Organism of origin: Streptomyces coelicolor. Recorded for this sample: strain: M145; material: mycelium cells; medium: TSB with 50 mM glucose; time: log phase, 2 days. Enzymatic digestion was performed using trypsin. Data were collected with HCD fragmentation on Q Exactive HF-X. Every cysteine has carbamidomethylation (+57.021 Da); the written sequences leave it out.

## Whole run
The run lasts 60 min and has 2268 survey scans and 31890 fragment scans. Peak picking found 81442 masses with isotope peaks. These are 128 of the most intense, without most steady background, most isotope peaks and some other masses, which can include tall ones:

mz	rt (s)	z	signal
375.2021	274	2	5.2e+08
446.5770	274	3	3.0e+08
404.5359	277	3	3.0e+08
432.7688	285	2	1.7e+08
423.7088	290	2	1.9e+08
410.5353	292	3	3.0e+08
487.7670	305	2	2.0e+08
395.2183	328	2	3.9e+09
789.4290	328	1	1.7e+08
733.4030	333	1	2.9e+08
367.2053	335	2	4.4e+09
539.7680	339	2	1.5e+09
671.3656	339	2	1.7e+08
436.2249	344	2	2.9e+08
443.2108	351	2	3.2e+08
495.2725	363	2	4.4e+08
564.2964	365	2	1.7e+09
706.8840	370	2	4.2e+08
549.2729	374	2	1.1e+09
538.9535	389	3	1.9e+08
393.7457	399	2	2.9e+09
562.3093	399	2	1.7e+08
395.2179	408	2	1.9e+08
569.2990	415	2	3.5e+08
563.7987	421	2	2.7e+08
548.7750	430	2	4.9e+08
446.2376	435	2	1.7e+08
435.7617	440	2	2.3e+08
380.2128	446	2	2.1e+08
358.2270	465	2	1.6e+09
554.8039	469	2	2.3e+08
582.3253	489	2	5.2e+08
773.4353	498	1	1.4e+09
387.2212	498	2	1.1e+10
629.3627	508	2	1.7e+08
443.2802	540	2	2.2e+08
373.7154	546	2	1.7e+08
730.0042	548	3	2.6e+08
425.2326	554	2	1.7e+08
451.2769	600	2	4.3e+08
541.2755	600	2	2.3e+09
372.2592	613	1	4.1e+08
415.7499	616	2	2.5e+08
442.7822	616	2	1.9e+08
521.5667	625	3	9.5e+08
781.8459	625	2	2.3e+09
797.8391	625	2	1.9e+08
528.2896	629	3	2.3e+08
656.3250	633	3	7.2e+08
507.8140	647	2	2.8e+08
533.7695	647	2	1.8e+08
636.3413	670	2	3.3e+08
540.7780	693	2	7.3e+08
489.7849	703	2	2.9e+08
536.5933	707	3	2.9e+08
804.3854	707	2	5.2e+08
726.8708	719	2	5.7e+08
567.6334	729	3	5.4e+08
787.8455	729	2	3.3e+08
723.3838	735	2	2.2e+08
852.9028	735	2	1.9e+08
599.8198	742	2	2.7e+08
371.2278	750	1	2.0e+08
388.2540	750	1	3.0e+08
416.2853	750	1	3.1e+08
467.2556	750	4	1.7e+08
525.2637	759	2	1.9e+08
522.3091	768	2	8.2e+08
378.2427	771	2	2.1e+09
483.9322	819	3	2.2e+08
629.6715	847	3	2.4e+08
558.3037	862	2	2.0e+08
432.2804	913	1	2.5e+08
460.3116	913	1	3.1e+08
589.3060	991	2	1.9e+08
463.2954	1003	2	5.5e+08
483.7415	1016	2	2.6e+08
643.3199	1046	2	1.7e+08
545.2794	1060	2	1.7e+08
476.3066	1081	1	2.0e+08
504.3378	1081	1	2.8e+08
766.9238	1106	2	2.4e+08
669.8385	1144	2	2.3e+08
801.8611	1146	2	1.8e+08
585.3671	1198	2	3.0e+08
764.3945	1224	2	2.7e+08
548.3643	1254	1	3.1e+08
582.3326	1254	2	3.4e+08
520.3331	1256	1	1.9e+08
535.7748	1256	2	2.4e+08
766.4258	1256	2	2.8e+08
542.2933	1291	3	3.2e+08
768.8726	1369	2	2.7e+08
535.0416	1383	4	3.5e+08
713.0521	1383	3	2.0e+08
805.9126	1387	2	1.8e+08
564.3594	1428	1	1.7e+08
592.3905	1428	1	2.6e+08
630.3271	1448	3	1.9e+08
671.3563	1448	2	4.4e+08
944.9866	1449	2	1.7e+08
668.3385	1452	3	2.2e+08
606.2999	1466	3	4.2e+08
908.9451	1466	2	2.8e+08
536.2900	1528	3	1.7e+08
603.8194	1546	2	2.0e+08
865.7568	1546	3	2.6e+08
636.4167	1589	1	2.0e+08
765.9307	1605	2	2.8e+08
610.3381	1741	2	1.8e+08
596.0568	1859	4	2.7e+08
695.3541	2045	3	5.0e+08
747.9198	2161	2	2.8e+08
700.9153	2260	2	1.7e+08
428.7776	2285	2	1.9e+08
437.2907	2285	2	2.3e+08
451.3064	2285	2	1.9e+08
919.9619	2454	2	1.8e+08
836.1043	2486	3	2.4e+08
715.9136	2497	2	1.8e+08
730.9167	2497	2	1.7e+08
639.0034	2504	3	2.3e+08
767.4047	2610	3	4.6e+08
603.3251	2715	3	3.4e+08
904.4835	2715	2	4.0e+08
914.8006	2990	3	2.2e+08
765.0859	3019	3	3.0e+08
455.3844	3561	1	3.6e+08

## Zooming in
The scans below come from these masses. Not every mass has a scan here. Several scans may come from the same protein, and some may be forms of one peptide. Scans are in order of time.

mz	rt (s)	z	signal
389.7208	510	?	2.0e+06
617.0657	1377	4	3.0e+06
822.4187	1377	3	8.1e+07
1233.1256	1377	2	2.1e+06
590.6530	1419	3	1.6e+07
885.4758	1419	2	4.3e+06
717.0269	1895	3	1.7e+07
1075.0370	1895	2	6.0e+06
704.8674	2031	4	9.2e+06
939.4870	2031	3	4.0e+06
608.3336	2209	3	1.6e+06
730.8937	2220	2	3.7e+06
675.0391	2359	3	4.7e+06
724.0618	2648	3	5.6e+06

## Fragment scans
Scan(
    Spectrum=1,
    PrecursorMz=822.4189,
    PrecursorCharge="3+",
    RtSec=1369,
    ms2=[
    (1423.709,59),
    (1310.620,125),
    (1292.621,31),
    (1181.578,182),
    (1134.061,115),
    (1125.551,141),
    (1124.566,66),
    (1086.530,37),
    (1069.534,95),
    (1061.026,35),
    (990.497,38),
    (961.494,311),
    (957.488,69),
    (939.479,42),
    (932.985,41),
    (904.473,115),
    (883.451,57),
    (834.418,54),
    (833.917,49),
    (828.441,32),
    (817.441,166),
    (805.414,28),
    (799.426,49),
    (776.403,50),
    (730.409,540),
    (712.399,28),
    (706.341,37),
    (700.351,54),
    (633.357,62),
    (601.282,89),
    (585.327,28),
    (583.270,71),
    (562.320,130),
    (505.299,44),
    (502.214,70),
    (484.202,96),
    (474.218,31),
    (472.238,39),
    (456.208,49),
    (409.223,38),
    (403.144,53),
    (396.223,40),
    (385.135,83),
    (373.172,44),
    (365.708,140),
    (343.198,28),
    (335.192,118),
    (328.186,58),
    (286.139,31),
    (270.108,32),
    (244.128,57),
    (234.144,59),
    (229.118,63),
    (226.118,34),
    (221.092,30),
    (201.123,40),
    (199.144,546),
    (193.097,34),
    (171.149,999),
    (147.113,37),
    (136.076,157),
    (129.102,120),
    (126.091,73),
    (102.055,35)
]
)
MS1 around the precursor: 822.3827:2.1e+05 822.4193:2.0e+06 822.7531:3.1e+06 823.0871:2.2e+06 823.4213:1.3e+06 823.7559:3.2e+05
Rank 1: VVEGTDVVDKIEGYGSSPAGK[Acetyl]TSK [high]
From: Peptidyl-prolyl cis-trans isomerase (cypH, Q93J09)
Peak assignments: y1+ 147.113 | y2+ 234.144 | y3+ 335.192 | y4+ 505.299 | y5+ 562.320 | y6+ 633.357 | y7+ 730.409 | y7++ 365.708 | y8+ 817.441 | y8++ 409.223 | y9+ 904.473 | y10+ 961.494 | y11+ 1124.566 | y12+ 1181.578 | y13+ 1310.620 | y14+ 1423.709 | y15++ 776.403 | y16++ 833.917 | y17++ 883.451 | y18++ 932.985 | y19++ 990.497 | y21++ 1069.534 | y22++ 1134.061 | b2+ 199.144 | b3+ 328.186 | b6+ 601.282 | b7+ 700.351 | b8+ 799.426 | y1-H2O+ 129.102 | y7-H2O+ 712.399 | y13-H2O+ 1292.621 | y21-NH3++ 1061.026 | y22-NH3++ 1125.551 | b6-H2O+ 583.270 | a2+ 171.149 | internal GY-CO 193.097 | internal VE-CO 201.123 | internal GY 221.092 | internal PAG 226.118 | internal VE 229.118 | internal DK 244.128 | internal VEG 286.139 | internal VDK 343.198 | internal GTDV 373.172 | internal PAGK[Acetyl] 396.223 | internal EGTD 403.144 | imm. E 102.055 | imm. K(ac)-NH3 126.091 | imm. Y 136.076 | y16++ iso1 834.418

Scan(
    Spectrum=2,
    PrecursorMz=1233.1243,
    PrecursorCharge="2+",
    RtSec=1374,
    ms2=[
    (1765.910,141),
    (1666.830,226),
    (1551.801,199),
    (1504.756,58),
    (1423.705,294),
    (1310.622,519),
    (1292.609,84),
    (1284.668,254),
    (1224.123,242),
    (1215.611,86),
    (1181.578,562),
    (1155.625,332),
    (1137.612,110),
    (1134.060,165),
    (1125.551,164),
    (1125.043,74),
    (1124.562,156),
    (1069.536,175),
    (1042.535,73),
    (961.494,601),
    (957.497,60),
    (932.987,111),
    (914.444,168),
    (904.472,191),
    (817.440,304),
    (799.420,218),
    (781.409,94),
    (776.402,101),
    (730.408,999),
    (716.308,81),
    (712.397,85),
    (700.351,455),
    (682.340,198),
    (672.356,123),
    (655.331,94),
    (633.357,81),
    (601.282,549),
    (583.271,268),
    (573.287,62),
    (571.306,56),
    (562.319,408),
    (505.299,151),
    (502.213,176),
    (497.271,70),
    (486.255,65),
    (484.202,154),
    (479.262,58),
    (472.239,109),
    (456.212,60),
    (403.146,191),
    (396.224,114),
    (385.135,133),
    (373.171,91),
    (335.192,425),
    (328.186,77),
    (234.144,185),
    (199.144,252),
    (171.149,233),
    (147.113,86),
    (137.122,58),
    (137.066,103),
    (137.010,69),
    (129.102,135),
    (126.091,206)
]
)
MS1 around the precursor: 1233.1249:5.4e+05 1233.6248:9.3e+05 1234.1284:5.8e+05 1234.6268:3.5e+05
The same neutral mass as scan 1, at another charge and at about the same time. The peaks in common include scan 1's y11+, y12+, y13+, y14+, y15++, y18++, y21++ and y22++.
Rank 1: VVEGTDVVDKIEGYGSSPAGK[Acetyl]TSK [high]
From: Peptidyl-prolyl cis-trans isomerase (cypH, Q93J09)
Peak assignments: y1+ 147.113 | y2+ 234.144 | y3+ 335.192 | y4+ 505.299 | y5+ 562.319 | y6+ 633.357 | y7+ 730.408 | y8+ 817.440 | y9+ 904.472 | y10+ 961.494 | y11+ 1124.562 | y12+ 1181.578 | y13+ 1310.622 | y14+ 1423.705 | y15+ 1551.801 | y15++ 776.402 | y16+ 1666.830 | y17+ 1765.910 | y18++ 932.987 | y21++ 1069.536 | y22++ 1134.060 | b2+ 199.144 | b3+ 328.186 | b5+ 486.255 | b6+ 601.282 | b7+ 700.351 | b8+ 799.420 | b9+ 914.444 | b10+ 1042.535 | b11+ 1155.625 | b12+ 1284.668 | b14+ 1504.756 | y1-H2O+ 129.102 | y7-H2O+ 712.397 | y13-H2O+ 1292.609 | y22-H2O++ 1125.043 | y22-NH3++ 1125.551 | b6-H2O+ 583.271 | b7-H2O+ 682.340 | b8-H2O+ 781.409 | b11-H2O+ 1137.612 | a2+ 171.149 | a6+ 573.287 | a7+ 672.356 | precursor-H2O++ 1224.123 | internal GTDV 373.171 | internal PAGK[Acetyl] 396.224 | internal EGTD 403.146 | internal PAGK[Acetyl]T 497.271 | imm. K(ac)-NH3 126.091

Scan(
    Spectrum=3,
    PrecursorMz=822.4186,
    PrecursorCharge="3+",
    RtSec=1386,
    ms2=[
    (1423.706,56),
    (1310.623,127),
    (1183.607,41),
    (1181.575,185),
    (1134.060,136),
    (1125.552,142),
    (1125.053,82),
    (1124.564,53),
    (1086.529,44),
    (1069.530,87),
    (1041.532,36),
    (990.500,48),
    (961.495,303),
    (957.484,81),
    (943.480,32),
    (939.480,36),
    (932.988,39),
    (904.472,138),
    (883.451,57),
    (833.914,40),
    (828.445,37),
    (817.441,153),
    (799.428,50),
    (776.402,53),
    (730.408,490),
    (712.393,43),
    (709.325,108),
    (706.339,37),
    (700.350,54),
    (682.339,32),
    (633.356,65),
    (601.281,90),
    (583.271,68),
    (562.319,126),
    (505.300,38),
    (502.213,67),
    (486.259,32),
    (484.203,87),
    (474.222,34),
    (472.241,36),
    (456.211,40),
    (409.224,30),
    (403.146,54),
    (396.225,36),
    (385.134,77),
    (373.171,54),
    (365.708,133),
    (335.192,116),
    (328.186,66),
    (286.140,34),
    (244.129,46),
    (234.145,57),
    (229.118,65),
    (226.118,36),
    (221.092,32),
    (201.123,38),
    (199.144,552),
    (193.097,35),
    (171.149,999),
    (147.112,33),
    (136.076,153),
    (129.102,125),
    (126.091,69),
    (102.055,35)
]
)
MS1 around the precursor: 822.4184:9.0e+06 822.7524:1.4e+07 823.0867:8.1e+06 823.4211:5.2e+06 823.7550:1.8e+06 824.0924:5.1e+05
Same neutral mass as scan 2, at another charge and at about the same time. Recurring here: that scan's y11+, y12+, y13+, y14+, y15++, y18++, y21++ and y22++.
Rank 1: VVEGTDVVDKIEGYGSSPAGK[Acetyl]TSK [high]
From: Peptidyl-prolyl cis-trans isomerase (cypH, Q93J09)
Peak assignments: y1+ 147.112 | y2+ 234.145 | y3+ 335.192 | y4+ 505.300 | y5+ 562.319 | y6+ 633.356 | y7+ 730.408 | y7++ 365.708 | y8+ 817.441 | y8++ 409.224 | y9+ 904.472 | y10+ 961.495 | y11+ 1124.564 | y12+ 1181.575 | y13+ 1310.623 | y14+ 1423.706 | y15++ 776.402 | y16++ 833.914 | y17++ 883.451 | y18++ 932.988 | y19++ 990.500 | y21++ 1069.530 | y22++ 1134.060 | b2+ 199.144 | b3+ 328.186 | b5+ 486.259 | b6+ 601.281 | b7+ 700.350 | y1-H2O+ 129.102 | y7-H2O+ 712.393 | y10-H2O+ 943.480 | y10-H2O++ 472.241 | y22-H2O++ 1125.053 | b6-H2O+ 583.271 | b7-H2O+ 682.339 | a2+ 171.149 | internal GY-CO 193.097 | internal VE-CO 201.123 | internal GY 221.092 | internal PAG 226.118 | internal VE 229.118 | internal DK 244.129 | internal VEG 286.140 | internal GTDV 373.171 | internal PAGK[Acetyl] 396.225 | internal EGTD 403.146 | imm. E 102.055 | imm. K(ac)-NH3 126.091 | imm. Y 136.076 | y22-H2O++ iso1 1125.552

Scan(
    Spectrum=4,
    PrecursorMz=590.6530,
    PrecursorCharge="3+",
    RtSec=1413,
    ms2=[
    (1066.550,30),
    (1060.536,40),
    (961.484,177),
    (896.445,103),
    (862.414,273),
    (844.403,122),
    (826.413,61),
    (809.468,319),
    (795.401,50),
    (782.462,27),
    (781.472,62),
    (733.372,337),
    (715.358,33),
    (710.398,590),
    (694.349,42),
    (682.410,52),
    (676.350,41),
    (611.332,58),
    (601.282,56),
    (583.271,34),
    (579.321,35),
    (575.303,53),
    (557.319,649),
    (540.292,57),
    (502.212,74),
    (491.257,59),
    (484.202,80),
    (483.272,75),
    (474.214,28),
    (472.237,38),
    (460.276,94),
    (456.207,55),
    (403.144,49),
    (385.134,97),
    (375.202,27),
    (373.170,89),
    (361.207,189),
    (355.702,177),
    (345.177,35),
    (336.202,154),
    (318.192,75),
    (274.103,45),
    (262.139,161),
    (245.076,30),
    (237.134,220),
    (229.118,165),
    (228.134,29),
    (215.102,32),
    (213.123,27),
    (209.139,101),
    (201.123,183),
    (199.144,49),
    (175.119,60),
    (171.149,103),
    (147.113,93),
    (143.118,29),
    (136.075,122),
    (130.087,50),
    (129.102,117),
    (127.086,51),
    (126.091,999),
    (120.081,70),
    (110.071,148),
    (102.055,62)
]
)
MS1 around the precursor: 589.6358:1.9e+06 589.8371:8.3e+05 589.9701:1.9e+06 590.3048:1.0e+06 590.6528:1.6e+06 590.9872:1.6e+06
Rank 1: HVVFGK[Acetyl]VVEGTDVVDK [high]
From: Peptidyl-prolyl cis-trans isomerase (cypH, Q93J09)
Peak assignments: y1+ 147.113 | y2+ 262.139 | y3+ 361.207 | y4+ 460.276 | y5+ 575.303 | y6+ 676.350 | y7+ 733.372 | y8+ 862.414 | y9+ 961.484 | b2+ 237.134 | b3+ 336.202 | b4+ 483.272 | b5+ 540.292 | b6+ 710.398 | b6++ 355.702 | b7+ 809.468 | y1-H2O+ 129.102 | y1-NH3+ 130.087 | y7-H2O+ 715.358 | y8-H2O+ 844.403 | y9-H2O++ 472.237 | b3-H2O+ 318.192 | a2+ 209.139 | a7+ 781.472 | internal VV-CO 171.149 | internal VV 199.144 | internal VE-CO 201.123 | internal DV 215.102 | internal GK[Acetyl] 228.134 | internal VE 229.118 | internal GTD 274.103 | internal GTDV 373.170 | internal FGK[Acetyl] 375.202 | internal EGTD 403.144 | imm. E 102.055 | imm. H 110.071 | imm. F 120.081 | imm. K(ac)-NH3 126.091 | imm. K(ac) 143.118

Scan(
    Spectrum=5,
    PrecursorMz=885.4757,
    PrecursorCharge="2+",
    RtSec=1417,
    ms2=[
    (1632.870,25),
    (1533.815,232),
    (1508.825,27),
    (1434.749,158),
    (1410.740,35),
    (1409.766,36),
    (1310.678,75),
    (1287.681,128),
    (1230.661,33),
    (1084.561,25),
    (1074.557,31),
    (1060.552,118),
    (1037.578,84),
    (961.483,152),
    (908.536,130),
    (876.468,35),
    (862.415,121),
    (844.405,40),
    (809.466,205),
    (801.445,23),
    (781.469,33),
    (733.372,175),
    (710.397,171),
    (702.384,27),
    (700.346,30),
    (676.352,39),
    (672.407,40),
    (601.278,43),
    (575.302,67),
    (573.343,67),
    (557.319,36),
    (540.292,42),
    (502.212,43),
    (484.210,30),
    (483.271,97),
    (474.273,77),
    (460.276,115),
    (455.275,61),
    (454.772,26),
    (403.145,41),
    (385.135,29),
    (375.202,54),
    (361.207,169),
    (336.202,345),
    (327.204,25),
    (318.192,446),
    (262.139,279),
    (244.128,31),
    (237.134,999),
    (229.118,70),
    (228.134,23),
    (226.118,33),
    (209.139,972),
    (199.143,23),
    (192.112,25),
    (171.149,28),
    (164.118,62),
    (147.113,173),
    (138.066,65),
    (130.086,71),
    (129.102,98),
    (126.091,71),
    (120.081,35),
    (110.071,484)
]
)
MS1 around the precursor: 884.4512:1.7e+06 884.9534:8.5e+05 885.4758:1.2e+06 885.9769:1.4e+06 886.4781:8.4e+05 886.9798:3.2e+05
Same neutral mass as scan 4, in a different charge state and at about the same time. Recurring here: that scan's y2+, y3+, y4+, y5+, y6+, y7+, y8+ and y9+.
Rank 1: HVVFGK[Acetyl]VVEGTDVVDK [high]
From: Peptidyl-prolyl cis-trans isomerase (cypH, Q93J09)
Peak assignments: y1+ 147.113 | y2+ 262.139 | y3+ 361.207 | y4+ 460.276 | y5+ 575.302 | y6+ 676.352 | y7+ 733.372 | y8+ 862.415 | y9+ 961.483 | y10+ 1060.552 | y11+ 1230.661 | y12+ 1287.681 | y13+ 1434.749 | y14+ 1533.815 | y15+ 1632.870 | b2+ 237.134 | b3+ 336.202 | b4+ 483.271 | b5+ 540.292 | b6+ 710.397 | b7+ 809.466 | b8+ 908.536 | b8++ 454.772 | b9+ 1037.578 | b12+ 1310.678 | y1-H2O+ 129.102 | y1-NH3+ 130.086 | y2-H2O+ 244.128 | y8-H2O+ 844.405 | b3-H2O+ 318.192 | a2+ 209.139 | a4+ 455.275 | a7+ 781.469 | precursor-H2O++ 876.468 | internal VV-CO 171.149 | internal VV 199.143 | internal GK[Acetyl] 228.134 | internal VE 229.118 | internal GK[Acetyl]V 327.204 | internal FGK[Acetyl] 375.202 | internal EGTD 403.145 | internal VFGK[Acetyl] 474.273 | imm. H 110.071 | imm. F 120.081 | imm. K(ac)-NH3 126.091

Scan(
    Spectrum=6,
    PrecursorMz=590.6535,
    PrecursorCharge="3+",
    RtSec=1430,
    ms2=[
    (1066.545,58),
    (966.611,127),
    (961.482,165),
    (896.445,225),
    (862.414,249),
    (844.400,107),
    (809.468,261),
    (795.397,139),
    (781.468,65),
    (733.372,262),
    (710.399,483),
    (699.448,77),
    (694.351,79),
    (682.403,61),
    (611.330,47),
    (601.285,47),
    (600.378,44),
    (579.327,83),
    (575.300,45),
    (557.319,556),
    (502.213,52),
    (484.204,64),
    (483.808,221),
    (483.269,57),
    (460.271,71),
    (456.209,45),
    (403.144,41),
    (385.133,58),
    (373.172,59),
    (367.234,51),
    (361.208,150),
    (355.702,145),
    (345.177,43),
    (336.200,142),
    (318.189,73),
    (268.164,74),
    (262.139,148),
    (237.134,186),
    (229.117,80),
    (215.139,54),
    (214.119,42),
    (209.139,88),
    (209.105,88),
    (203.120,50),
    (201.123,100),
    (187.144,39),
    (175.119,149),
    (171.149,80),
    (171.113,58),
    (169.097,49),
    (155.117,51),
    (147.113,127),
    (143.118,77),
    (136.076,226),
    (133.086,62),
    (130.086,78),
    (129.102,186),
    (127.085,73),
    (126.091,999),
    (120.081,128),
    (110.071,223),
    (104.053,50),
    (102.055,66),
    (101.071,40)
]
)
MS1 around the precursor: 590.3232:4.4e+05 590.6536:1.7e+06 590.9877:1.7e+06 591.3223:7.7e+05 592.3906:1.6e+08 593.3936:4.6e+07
Same precursor as scan 4 and at about the same time. Shared peaks include scan 4's y1+, y2+, y3+, y4+, y5+, y7+, y8+ and y9+.
Rank 1: HVVFGK[Acetyl]VVEGTDVVDK [high]
From: Peptidyl-prolyl cis-trans isomerase (cypH, Q93J09)
Peak assignments: y1+ 147.113 | y2+ 262.139 | y3+ 361.208 | y4+ 460.271 | y5+ 575.300 | y7+ 733.372 | y8+ 862.414 | y9+ 961.482 | b2+ 237.134 | b3+ 336.200 | b4+ 483.269 | b6+ 710.399 | b6++ 355.702 | b7+ 809.468 | y1-H2O+ 129.102 | y1-NH3+ 130.086 | y8-H2O+ 844.400 | b3-H2O+ 318.189 | a2+ 209.139 | a6+ 682.403 | a7+ 781.468 | internal GTDV 373.172 | internal EGTD 403.144 | imm. E 102.055 | imm. H 110.071 | imm. F 120.081 | imm. K(ac)-NH3 126.091 | imm. K(ac) 143.118

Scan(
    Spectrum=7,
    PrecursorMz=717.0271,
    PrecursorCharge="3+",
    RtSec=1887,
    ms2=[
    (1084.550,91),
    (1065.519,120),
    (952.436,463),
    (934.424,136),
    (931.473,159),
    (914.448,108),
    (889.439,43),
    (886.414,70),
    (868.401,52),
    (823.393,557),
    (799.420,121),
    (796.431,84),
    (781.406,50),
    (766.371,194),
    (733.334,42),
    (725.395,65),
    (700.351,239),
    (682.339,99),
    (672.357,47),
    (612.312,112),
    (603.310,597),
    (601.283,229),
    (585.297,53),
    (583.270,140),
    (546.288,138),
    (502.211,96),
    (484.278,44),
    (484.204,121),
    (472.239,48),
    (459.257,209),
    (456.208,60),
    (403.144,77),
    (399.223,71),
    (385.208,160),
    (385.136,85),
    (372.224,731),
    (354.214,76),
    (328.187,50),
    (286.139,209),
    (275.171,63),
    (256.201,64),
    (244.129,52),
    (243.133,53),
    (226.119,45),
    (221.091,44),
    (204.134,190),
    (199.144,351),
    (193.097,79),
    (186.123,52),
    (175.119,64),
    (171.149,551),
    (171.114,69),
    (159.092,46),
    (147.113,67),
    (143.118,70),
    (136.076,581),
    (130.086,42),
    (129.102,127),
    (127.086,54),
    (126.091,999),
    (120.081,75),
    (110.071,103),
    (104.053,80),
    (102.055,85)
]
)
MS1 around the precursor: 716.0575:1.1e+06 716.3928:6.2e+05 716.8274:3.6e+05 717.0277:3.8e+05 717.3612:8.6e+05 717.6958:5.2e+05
Relative to scan 3, this peptide measures about 316.17 Da lighter. Shared peaks include that scan's b2+, b3+, b6+, b7+ and y1+.
Rank 1: VVEGTDVVDK[Acetyl]IEGYGSSPAGK [high]
From: Peptidyl-prolyl cis-trans isomerase (cypH, Q93J09)
Peak assignments: y1+ 147.113 | y2+ 204.134 | y3+ 275.171 | y4+ 372.224 | y5+ 459.257 | y6+ 546.288 | y7+ 603.310 | y8+ 766.371 | y9+ 823.393 | y10+ 952.436 | y11+ 1065.519 | b2+ 199.144 | b3+ 328.187 | b4+ 385.208 | b6+ 601.283 | b7+ 700.351 | b8+ 799.420 | b9+ 914.448 | b10+ 1084.550 | y1-H2O+ 129.102 | y1-NH3+ 130.086 | y2-H2O+ 186.123 | y4-H2O+ 354.214 | y7-H2O+ 585.297 | y10-H2O+ 934.424 | b6-H2O+ 583.270 | b7-H2O+ 682.339 | b8-H2O+ 781.406 | a2+ 171.149 | a7+ 672.357 | internal GY-CO 193.097 | internal GY 221.091 | internal PAG 226.119 | internal IE 243.133 | internal DK[Acetyl] 286.139 | internal DK[Acetyl]I 399.223 | internal EGTD 403.144 | internal VVDK[Acetyl] 484.278 | imm. E 102.055 | imm. K(ac)-NH3 126.091 | imm. Y 136.076 | imm. K(ac) 143.118

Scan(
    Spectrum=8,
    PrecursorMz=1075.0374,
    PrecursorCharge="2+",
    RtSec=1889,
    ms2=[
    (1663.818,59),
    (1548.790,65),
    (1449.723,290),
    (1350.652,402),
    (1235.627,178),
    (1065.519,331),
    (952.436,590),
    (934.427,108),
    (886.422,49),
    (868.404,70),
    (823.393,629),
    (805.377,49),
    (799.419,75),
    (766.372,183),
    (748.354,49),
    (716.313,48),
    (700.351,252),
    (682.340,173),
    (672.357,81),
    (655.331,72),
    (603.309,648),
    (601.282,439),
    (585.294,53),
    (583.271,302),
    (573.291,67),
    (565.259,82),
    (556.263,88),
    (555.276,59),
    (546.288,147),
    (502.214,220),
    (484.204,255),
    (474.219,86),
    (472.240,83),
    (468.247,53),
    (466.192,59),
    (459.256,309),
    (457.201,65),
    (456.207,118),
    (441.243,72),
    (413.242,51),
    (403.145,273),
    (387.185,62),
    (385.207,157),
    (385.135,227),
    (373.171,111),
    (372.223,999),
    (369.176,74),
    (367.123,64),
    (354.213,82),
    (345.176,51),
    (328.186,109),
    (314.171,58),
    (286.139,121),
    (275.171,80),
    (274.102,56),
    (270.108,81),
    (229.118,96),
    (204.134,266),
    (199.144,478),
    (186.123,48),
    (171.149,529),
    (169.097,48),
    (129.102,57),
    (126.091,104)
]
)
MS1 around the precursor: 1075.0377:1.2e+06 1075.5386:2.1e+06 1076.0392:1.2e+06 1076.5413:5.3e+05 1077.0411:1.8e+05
The same neutral mass as scan 7, in a different charge state and at about the same time. Recurring here: scan 7's y4+, y5+, y6+, y7+, y8+, y9+, y10+ and y11+.
Rank 1: VVEGTDVVDK[Acetyl]IEGYGSSPAGK [high]
From: Peptidyl-prolyl cis-trans isomerase (cypH, Q93J09)
Peak assignments: y2+ 204.134 | y3+ 275.171 | y4+ 372.223 | y5+ 459.256 | y6+ 546.288 | y7+ 603.309 | y8+ 766.372 | y9+ 823.393 | y10+ 952.436 | y11+ 1065.519 | y12+ 1235.627 | y13+ 1350.652 | y14+ 1449.723 | y15+ 1548.790 | y16+ 1663.818 | b2+ 199.144 | b3+ 328.186 | b4+ 385.207 | b6+ 601.282 | b7+ 700.351 | b8+ 799.419 | y1-H2O+ 129.102 | y2-H2O+ 186.123 | y4-H2O+ 354.213 | y5-H2O+ 441.243 | y7-H2O+ 585.294 | y9-H2O+ 805.377 | y10-H2O+ 934.427 | b5-H2O+ 468.247 | b6-H2O+ 583.271 | b7-H2O+ 682.340 | b12-NH3++ 655.331 | a2+ 171.149 | a6+ 573.291 | a7+ 672.357 | internal PA 169.097 | internal VE 229.118 | internal GTD 274.102 | internal DK[Acetyl] 286.139 | internal DVV 314.171 | internal GTDV 373.171 | internal VEGT 387.185 | internal EGTD 403.145 | internal K[Acetyl]IE 413.242 | imm. K(ac)-NH3 126.091

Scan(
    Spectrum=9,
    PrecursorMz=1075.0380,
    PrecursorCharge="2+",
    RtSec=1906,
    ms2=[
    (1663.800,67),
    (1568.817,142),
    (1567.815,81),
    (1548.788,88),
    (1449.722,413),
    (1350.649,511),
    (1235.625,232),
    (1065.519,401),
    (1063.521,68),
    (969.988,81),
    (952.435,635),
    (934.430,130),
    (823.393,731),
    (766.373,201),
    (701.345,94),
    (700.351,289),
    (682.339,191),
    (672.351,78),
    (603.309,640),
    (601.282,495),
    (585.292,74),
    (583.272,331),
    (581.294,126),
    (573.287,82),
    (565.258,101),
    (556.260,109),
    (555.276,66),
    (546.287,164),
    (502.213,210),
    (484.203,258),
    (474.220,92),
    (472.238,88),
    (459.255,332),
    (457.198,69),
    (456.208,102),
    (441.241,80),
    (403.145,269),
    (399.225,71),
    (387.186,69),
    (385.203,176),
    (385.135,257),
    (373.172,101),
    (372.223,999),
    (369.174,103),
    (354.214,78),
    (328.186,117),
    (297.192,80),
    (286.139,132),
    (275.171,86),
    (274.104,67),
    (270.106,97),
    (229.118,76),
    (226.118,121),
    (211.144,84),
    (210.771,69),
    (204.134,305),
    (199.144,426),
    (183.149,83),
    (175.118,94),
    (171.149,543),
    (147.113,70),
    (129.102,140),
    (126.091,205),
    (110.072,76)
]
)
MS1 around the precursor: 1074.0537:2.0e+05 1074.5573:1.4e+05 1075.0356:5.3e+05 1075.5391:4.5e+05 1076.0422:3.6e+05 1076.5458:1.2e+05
The same precursor as scan 8 and at about the same time. Shared peaks include scan 8's y9+, y10+, y11+, y12+, y13+, y14+, y15+ and y16+.
Rank 1: VVEGTDVVDK[Acetyl]IEGYGSSPAGK [high]
From: Peptidyl-prolyl cis-trans isomerase (cypH, Q93J09)
Peak assignments: y1+ 147.113 | y2+ 204.134 | y3+ 275.171 | y4+ 372.223 | y5+ 459.255 | y6+ 546.287 | y7+ 603.309 | y8+ 766.373 | y9+ 823.393 | y10+ 952.435 | y11+ 1065.519 | y12+ 1235.625 | y13+ 1350.649 | y14+ 1449.722 | y15+ 1548.788 | y16+ 1663.800 | b2+ 199.144 | b3+ 328.186 | b4+ 385.203 | b6+ 601.282 | b7+ 700.351 | y1-H2O+ 129.102 | y4-H2O+ 354.214 | y5-H2O+ 441.241 | y7-H2O+ 585.292 | y10-H2O+ 934.430 | b6-H2O+ 583.272 | b7-H2O+ 682.339 | a2+ 171.149 | a6+ 573.287 | a7+ 672.351 | internal PAG 226.118 | internal VE 229.118 | internal GTD 274.104 | internal DK[Acetyl] 286.139 | internal GTDV 373.172 | internal VEGT 387.186 | internal DK[Acetyl]I 399.225 | internal EGTD 403.145 | imm. K(ac)-NH3 126.091

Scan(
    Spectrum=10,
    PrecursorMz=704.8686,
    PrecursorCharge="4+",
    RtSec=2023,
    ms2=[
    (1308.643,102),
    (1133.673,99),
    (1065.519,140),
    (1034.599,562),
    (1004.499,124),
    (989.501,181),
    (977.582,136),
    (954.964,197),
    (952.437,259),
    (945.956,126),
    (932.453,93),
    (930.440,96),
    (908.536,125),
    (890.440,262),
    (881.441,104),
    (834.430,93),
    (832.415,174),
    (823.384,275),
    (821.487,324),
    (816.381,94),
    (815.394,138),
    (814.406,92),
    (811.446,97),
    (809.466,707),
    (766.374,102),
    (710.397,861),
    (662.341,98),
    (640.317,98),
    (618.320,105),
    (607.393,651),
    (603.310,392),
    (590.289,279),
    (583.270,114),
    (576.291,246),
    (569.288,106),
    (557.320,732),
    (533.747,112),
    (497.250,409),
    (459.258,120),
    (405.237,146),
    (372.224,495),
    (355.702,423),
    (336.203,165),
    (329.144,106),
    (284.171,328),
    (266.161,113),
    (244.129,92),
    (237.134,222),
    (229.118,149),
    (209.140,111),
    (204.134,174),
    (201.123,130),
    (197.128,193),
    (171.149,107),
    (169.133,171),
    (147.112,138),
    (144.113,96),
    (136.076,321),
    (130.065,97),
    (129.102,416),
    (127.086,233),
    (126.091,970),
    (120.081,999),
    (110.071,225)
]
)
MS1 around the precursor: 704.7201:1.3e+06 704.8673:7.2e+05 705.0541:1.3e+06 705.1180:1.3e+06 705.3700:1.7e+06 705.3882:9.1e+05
Against scan 9, this peptide measures about 667.38 Da heavier. The peaks in common include scan 9's y1+, y2+, y4+, y5+, y7+, y8+, y10+ and y11+.
Rank 1: HVVFGK[Acetyl]VVEGTDVVDKIEGYGSSPAGK [high]
From: Peptidyl-prolyl cis-trans isomerase (cypH, Q93J09)
Peak assignments: y1+ 147.112 | y2+ 204.134 | y4+ 372.224 | y5+ 459.258 | y7+ 603.310 | y8+ 766.374 | y10+ 952.437 | y11+ 1065.519 | y13+ 1308.643 | y18++ 890.440 | y19++ 954.964 | y20++ 1004.499 | b2+ 237.134 | b3+ 336.203 | b6+ 710.397 | b6++ 355.702 | b7+ 809.466 | b7++ 405.237 | b8+ 908.536 | y1-H2O+ 129.102 | y18-H2O++ 881.441 | y19-H2O++ 945.956 | a2+ 209.140 | internal VE-CO 201.123 | internal VE 229.118 | internal DK 244.129 | internal GSSP 329.144 | imm. H 110.071 | imm. F 120.081 | imm. K(ac)-NH3 126.091 | imm. Y 136.076

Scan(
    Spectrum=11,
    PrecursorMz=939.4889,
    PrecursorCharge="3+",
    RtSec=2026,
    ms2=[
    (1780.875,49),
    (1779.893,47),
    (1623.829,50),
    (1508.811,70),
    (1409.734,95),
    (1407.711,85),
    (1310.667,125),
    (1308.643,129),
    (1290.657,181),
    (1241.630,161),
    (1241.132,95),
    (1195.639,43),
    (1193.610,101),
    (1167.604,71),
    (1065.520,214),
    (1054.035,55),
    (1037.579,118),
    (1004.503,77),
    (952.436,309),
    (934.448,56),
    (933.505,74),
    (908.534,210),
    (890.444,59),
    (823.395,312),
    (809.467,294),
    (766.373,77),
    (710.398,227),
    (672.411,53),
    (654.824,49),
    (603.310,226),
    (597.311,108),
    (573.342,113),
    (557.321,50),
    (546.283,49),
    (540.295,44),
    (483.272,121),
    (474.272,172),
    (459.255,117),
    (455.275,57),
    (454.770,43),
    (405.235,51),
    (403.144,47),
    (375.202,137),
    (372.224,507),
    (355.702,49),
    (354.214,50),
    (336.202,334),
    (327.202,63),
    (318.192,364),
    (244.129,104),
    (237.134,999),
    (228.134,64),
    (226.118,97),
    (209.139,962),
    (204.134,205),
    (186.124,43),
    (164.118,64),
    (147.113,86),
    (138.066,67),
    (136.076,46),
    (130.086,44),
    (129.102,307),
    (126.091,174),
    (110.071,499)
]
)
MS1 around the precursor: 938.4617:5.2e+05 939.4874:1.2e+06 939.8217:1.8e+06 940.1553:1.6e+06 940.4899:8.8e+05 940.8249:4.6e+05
The same neutral mass as scan 10, at another charge and at about the same time. Shared peaks include scan 10's y5+, y7+, y8+, y10+, y11+, y13+, y18++ and y20++.
Rank 1: HVVFGK[Acetyl]VVEGTDVVDKIEGYGSSPAGK [high]
From: Peptidyl-prolyl cis-trans isomerase (cypH, Q93J09)
Peak assignments: y1+ 147.113 | y2+ 204.134 | y4+ 372.224 | y5+ 459.255 | y6+ 546.283 | y7+ 603.310 | y8+ 766.373 | y9+ 823.395 | y10+ 952.436 | y11+ 1065.520 | y12+ 1193.610 | y12++ 597.311 | y13+ 1308.643 | y13++ 654.824 | y14+ 1407.711 | y18++ 890.444 | y20++ 1004.503 | y21++ 1054.035 | y23++ 1167.604 | y24++ 1241.132 | y25++ 1290.657 | b2+ 237.134 | b3+ 336.202 | b4+ 483.272 | b5+ 540.295 | b6+ 710.398 | b6++ 355.702 | b7+ 809.467 | b7++ 405.235 | b8+ 908.534 | b8++ 454.770 | b9+ 1037.579 | b11+ 1195.639 | b12+ 1310.667 | b13+ 1409.734 | b14+ 1508.811 | b15+ 1623.829 | y1-H2O+ 129.102 | y1-NH3+ 130.086 | y2-H2O+ 186.124 | y4-H2O+ 354.214 | b3-H2O+ 318.192 | a2+ 209.139 | a4+ 455.275 | internal PAG 226.118 | internal GK[Acetyl] 228.134 | internal DK 244.129 | internal GK[Acetyl]V 327.202 | internal FGK[Acetyl] 375.202 | internal EGTD 403.144 | internal VFGK[Acetyl] 474.272 | imm. H 110.071 | imm. K(ac)-NH3 126.091 | imm. Y 136.076 | y24++ iso1 1241.630

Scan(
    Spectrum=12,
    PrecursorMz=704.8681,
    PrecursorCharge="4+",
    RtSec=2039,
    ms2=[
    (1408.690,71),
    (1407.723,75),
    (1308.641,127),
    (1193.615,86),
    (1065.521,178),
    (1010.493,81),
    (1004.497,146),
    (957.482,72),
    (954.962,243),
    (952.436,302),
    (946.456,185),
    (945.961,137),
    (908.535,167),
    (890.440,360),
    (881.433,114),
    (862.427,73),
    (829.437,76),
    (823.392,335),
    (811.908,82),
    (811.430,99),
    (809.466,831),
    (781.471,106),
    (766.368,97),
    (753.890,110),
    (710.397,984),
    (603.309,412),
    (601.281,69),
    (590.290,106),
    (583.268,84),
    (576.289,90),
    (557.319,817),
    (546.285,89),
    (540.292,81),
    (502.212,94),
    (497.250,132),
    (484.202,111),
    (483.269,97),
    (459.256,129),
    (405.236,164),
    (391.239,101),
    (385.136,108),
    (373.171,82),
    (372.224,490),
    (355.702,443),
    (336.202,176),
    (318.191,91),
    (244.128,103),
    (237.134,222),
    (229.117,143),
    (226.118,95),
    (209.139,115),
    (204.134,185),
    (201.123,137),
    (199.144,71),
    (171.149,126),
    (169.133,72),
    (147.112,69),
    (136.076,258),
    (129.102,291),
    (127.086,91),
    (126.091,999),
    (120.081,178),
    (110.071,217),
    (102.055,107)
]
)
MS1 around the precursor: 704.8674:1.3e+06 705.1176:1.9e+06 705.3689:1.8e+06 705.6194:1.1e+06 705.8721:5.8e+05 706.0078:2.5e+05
Same neutral mass as scan 11, in a different charge state and at about the same time. Shared peaks include scan 11's y8+, y9+, y10+, y11+, y12+, y13+, y18++ and y20++.
Rank 1: HVVFGK[Acetyl]VVEGTDVVDKIEGYGSSPAGK [high]
From: Peptidyl-prolyl cis-trans isomerase (cypH, Q93J09)
Peak assignments: y1+ 147.112 | y2+ 204.134 | y4+ 372.224 | y5+ 459.256 | y6+ 546.285 | y7+ 603.309 | y8+ 766.368 | y9+ 823.392 | y10+ 952.436 | y11+ 1065.521 | y12+ 1193.615 | y13+ 1308.641 | y15++ 753.890 | y18++ 890.440 | y19++ 954.962 | y20++ 1004.497 | b2+ 237.134 | b3+ 336.202 | b4+ 483.269 | b5+ 540.292 | b6+ 710.397 | b6++ 355.702 | b7+ 809.466 | b7++ 405.236 | b8+ 908.535 | y1-H2O+ 129.102 | y18-H2O++ 881.433 | y19-H2O++ 945.961 | y19-NH3++ 946.456 | b3-H2O+ 318.191 | a2+ 209.139 | a7+ 781.471 | internal VV-CO 171.149 | internal VV 199.144 | internal VE-CO 201.123 | internal PAG 226.118 | internal VE 229.117 | internal DK 244.128 | internal GTDV 373.171 | imm. E 102.055 | imm. H 110.071 | imm. F 120.081 | imm. K(ac)-NH3 126.091 | imm. Y 136.076

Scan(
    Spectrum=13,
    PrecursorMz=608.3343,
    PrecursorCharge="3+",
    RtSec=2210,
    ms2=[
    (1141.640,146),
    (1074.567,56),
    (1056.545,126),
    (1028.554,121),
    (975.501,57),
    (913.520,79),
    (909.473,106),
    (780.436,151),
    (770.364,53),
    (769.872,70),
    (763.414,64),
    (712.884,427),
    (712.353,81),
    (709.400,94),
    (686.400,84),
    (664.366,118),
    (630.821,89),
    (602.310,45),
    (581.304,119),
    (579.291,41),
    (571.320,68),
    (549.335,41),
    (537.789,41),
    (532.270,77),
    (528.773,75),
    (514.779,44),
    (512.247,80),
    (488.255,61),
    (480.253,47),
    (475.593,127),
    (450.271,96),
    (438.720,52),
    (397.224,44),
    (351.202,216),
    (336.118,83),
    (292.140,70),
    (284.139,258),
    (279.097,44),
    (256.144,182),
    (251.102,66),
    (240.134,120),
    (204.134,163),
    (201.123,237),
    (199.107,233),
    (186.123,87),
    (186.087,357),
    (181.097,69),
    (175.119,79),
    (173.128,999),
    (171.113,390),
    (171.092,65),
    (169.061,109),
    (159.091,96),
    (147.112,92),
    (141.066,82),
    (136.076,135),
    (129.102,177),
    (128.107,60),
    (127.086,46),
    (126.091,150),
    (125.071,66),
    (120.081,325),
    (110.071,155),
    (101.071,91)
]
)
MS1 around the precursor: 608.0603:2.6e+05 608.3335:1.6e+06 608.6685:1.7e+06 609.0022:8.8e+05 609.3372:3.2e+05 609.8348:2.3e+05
Rank 1: TVPTPWLDGK[Acetyl]HVVFGK [high]
From: Peptidyl-prolyl cis-trans isomerase (cypH, Q93J09)
Peak assignments: y1+ 147.112 | y2+ 204.134 | y3+ 351.202 | y4+ 450.271 | y5+ 549.335 | y6+ 686.400 | y8+ 913.520 | y9+ 1028.554 | y9++ 514.779 | y10+ 1141.640 | y10++ 571.320 | y11++ 664.366 | y12++ 712.884 | y13++ 763.414 | b2+ 201.123 | y1-H2O+ 129.102 | y2-H2O+ 186.123 | a2+ 173.128 | internal PT-CO 171.113 | internal PT-H2O 181.097 | internal PT 199.107 | internal PW-CO 256.144 | internal PW 284.139 | internal PWL 397.224 | internal PWLD 512.247 | imm. H 110.071 | imm. F 120.081 | imm. K(ac)-NH3 126.091 | imm. W 159.091

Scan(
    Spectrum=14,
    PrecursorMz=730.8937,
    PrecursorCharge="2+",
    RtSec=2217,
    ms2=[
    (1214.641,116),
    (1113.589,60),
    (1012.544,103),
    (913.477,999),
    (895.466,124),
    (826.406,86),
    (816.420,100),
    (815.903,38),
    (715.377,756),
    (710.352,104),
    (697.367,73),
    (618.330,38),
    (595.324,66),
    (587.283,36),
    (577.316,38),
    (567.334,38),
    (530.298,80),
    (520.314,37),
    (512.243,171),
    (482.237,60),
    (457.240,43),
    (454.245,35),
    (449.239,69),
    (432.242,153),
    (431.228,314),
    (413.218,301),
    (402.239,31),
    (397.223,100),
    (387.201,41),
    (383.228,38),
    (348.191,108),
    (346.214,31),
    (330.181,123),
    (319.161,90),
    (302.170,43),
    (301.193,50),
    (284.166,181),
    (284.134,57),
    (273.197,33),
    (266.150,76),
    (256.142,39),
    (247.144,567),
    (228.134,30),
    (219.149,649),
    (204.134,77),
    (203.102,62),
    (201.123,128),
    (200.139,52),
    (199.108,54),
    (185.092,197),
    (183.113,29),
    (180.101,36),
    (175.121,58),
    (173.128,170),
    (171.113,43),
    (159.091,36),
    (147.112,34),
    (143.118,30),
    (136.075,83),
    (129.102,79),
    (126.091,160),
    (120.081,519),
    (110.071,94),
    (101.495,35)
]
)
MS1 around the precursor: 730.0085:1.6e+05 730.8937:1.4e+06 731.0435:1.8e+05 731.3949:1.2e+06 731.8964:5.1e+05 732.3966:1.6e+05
Rank 1: FVTTVPTPWLDGK [high]
From: Peptidyl-prolyl cis-trans isomerase (cypH, Q93J09)
Peak assignments: y1+ 147.112 | y2+ 204.134 | y3+ 319.161 | y4+ 432.242 | y6+ 715.377 | y7+ 816.420 | y8+ 913.477 | y8++ 457.240 | y9+ 1012.544 | y10+ 1113.589 | y11+ 1214.641 | b2+ 247.144 | b3+ 348.191 | b4+ 449.239 | y1-H2O+ 129.102 | y6-H2O+ 697.367 | y8-H2O+ 895.466 | b3-H2O+ 330.181 | b4-H2O+ 431.228 | b5-H2O+ 530.298 | a2+ 219.149 | internal PT-CO 171.113 | internal VT-CO 173.128 | internal VT-H2O 183.113 | internal TT-H2O 185.092 | internal PT 199.108 | internal VT 201.123 | internal TT 203.102 | internal VTT 302.170 | internal PWL 397.223 | internal PTPW 482.237 | internal PTPWL 595.324 | internal PTPWLD 710.352 | imm. F 120.081 | imm. W 159.091

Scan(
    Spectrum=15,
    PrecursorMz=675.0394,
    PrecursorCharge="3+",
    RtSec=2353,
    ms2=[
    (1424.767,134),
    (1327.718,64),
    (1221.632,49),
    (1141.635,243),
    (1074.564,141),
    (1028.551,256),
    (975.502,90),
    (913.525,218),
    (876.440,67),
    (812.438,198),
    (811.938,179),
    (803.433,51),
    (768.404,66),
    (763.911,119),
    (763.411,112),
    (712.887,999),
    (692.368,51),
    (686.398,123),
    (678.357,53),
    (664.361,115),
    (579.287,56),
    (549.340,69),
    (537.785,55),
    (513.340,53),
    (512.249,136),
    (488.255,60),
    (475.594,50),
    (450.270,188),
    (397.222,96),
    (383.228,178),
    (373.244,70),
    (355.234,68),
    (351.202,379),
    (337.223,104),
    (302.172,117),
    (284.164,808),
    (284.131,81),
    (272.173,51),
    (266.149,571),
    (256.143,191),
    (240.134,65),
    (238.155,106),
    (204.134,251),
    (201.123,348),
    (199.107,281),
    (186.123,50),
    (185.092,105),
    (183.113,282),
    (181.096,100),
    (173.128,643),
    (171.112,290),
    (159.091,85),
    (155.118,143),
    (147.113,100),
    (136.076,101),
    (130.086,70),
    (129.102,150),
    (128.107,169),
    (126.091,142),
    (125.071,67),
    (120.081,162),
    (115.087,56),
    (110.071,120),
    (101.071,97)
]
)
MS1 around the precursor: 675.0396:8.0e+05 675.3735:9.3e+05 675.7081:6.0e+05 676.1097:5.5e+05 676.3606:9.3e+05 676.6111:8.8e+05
Relative to scan 13, the neutral mass is about 200.12 Da heavier. Shared peaks include scan 13's y5+, y6+, y8+, y9+, y10+, y11++, y12++ and y13++.
Rank 1: VTTVPTPWLDGK[Acetyl]HVVFGK [high]
From: Peptidyl-prolyl cis-trans isomerase (cypH, Q93J09)
Peak assignments: y1+ 147.113 | y2+ 204.134 | y3+ 351.202 | y4+ 450.270 | y5+ 549.340 | y6+ 686.398 | y8+ 913.525 | y9+ 1028.551 | y10+ 1141.635 | y11+ 1327.718 | y11++ 664.361 | y12+ 1424.767 | y12++ 712.887 | y13++ 763.411 | y14++ 811.938 | b2+ 201.123 | b3+ 302.172 | y1-H2O+ 129.102 | y1-NH3+ 130.086 | y2-H2O+ 186.123 | b2-H2O+ 183.113 | b4-H2O+ 383.228 | a2+ 173.128 | internal PT-CO 171.112 | internal PT-H2O 181.096 | internal PT 199.107 | internal PWL 397.222 | internal PWLD 512.249 | imm. H 110.071 | imm. F 120.081 | imm. K(ac)-NH3 126.091 | imm. W 159.091 | y13++ iso1 763.911 | y14++ iso1 812.438

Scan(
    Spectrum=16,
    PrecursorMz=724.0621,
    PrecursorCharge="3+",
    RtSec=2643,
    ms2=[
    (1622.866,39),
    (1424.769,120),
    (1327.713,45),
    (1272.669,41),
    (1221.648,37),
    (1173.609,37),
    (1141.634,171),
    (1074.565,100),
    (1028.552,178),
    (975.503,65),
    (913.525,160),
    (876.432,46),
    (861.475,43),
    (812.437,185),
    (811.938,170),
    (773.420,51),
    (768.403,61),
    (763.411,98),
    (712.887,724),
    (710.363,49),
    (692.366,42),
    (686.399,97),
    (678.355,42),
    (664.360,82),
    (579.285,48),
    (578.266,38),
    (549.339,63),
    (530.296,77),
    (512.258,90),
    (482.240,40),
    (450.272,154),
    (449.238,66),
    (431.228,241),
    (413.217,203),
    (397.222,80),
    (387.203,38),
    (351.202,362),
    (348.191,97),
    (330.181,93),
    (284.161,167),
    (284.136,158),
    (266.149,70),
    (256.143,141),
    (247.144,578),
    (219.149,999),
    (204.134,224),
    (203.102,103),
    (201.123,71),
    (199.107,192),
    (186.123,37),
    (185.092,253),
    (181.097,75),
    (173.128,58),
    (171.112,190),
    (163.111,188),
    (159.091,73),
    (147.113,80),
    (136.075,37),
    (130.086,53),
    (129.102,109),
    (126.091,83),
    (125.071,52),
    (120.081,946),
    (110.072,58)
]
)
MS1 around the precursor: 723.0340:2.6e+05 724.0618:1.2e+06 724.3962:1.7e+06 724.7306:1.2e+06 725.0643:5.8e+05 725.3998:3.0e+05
Compared with scan 15, the neutral mass is about 147.07 Da heavier. Recurring here: that scan's y9+, y10+, y11+, y11++, y12+, y12++, y13++ and y14++. Shifted by that mass: that scan's b2+ to 348.191 (b3+ here), b3+ to 449.238 (b4+ here).
Rank 1: FVTTVPTPWLDGK[Acetyl]HVVFGK [high]
From: Peptidyl-prolyl cis-trans isomerase (cypH, Q93J09)
Peak assignments: y1+ 147.113 | y2+ 204.134 | y3+ 351.202 | y4+ 450.272 | y5+ 549.339 | y6+ 686.399 | y8+ 913.525 | y9+ 1028.552 | y10+ 1141.634 | y11+ 1327.713 | y11++ 664.360 | y12+ 1424.769 | y12++ 712.887 | y13++ 763.411 | y14+ 1622.866 | y14++ 811.938 | y15++ 861.475 | b2+ 247.144 | b3+ 348.191 | b4+ 449.238 | y1-H2O+ 129.102 | y1-NH3+ 130.086 | y2-H2O+ 186.123 | b3-H2O+ 330.181 | b4-H2O+ 431.228 | b5-H2O+ 530.296 | b17-NH3++ 975.503 | a2+ 219.149 | internal PT-CO 171.112 | internal VT-CO 173.128 | internal PT-H2O 181.097 | internal TT-H2O 185.092 | internal PT 199.107 | internal VT 201.123 | internal TT 203.102 | internal PWL 397.222 | internal PTPW 482.240 | imm. H 110.072 | imm. F 120.081 | imm. K(ac)-NH3 126.091 | imm. W 159.091 | y14++ iso1 812.437

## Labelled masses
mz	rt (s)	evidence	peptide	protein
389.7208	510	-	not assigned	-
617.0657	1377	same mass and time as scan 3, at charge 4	VVEGTDVVDKIEGYGSSPAGK[Acetyl]TSK	cypH
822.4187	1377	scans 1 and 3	VVEGTDVVDKIEGYGSSPAGK[Acetyl]TSK	cypH
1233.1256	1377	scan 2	VVEGTDVVDKIEGYGSSPAGK[Acetyl]TSK	cypH
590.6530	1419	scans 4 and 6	HVVFGK[Acetyl]VVEGTDVVDK	cypH
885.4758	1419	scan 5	HVVFGK[Acetyl]VVEGTDVVDK	cypH
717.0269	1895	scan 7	VVEGTDVVDK[Acetyl]IEGYGSSPAGK	cypH
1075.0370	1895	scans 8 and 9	VVEGTDVVDK[Acetyl]IEGYGSSPAGK	cypH
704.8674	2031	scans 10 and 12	HVVFGK[Acetyl]VVEGTDVVDKIEGYGSSPAGK	cypH
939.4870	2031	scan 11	HVVFGK[Acetyl]VVEGTDVVDKIEGYGSSPAGK	cypH
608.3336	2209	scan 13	TVPTPWLDGK[Acetyl]HVVFGK	cypH
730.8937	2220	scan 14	FVTTVPTPWLDGK	cypH
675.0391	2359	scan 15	VTTVPTPWLDGK[Acetyl]HVVFGK	cypH
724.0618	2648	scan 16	FVTTVPTPWLDGK[Acetyl]HVVFGK	cypH

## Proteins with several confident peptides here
- Scans 1, 2, 3, 4, 5, 6, 7, 8, 9, 10, 11, 12, 13, 14, 15 and 16: 8 peptides of Peptidyl-prolyl cis-trans isomerase (cypH, Q93J09). These scans cover residues 113-155 of its 165 residues.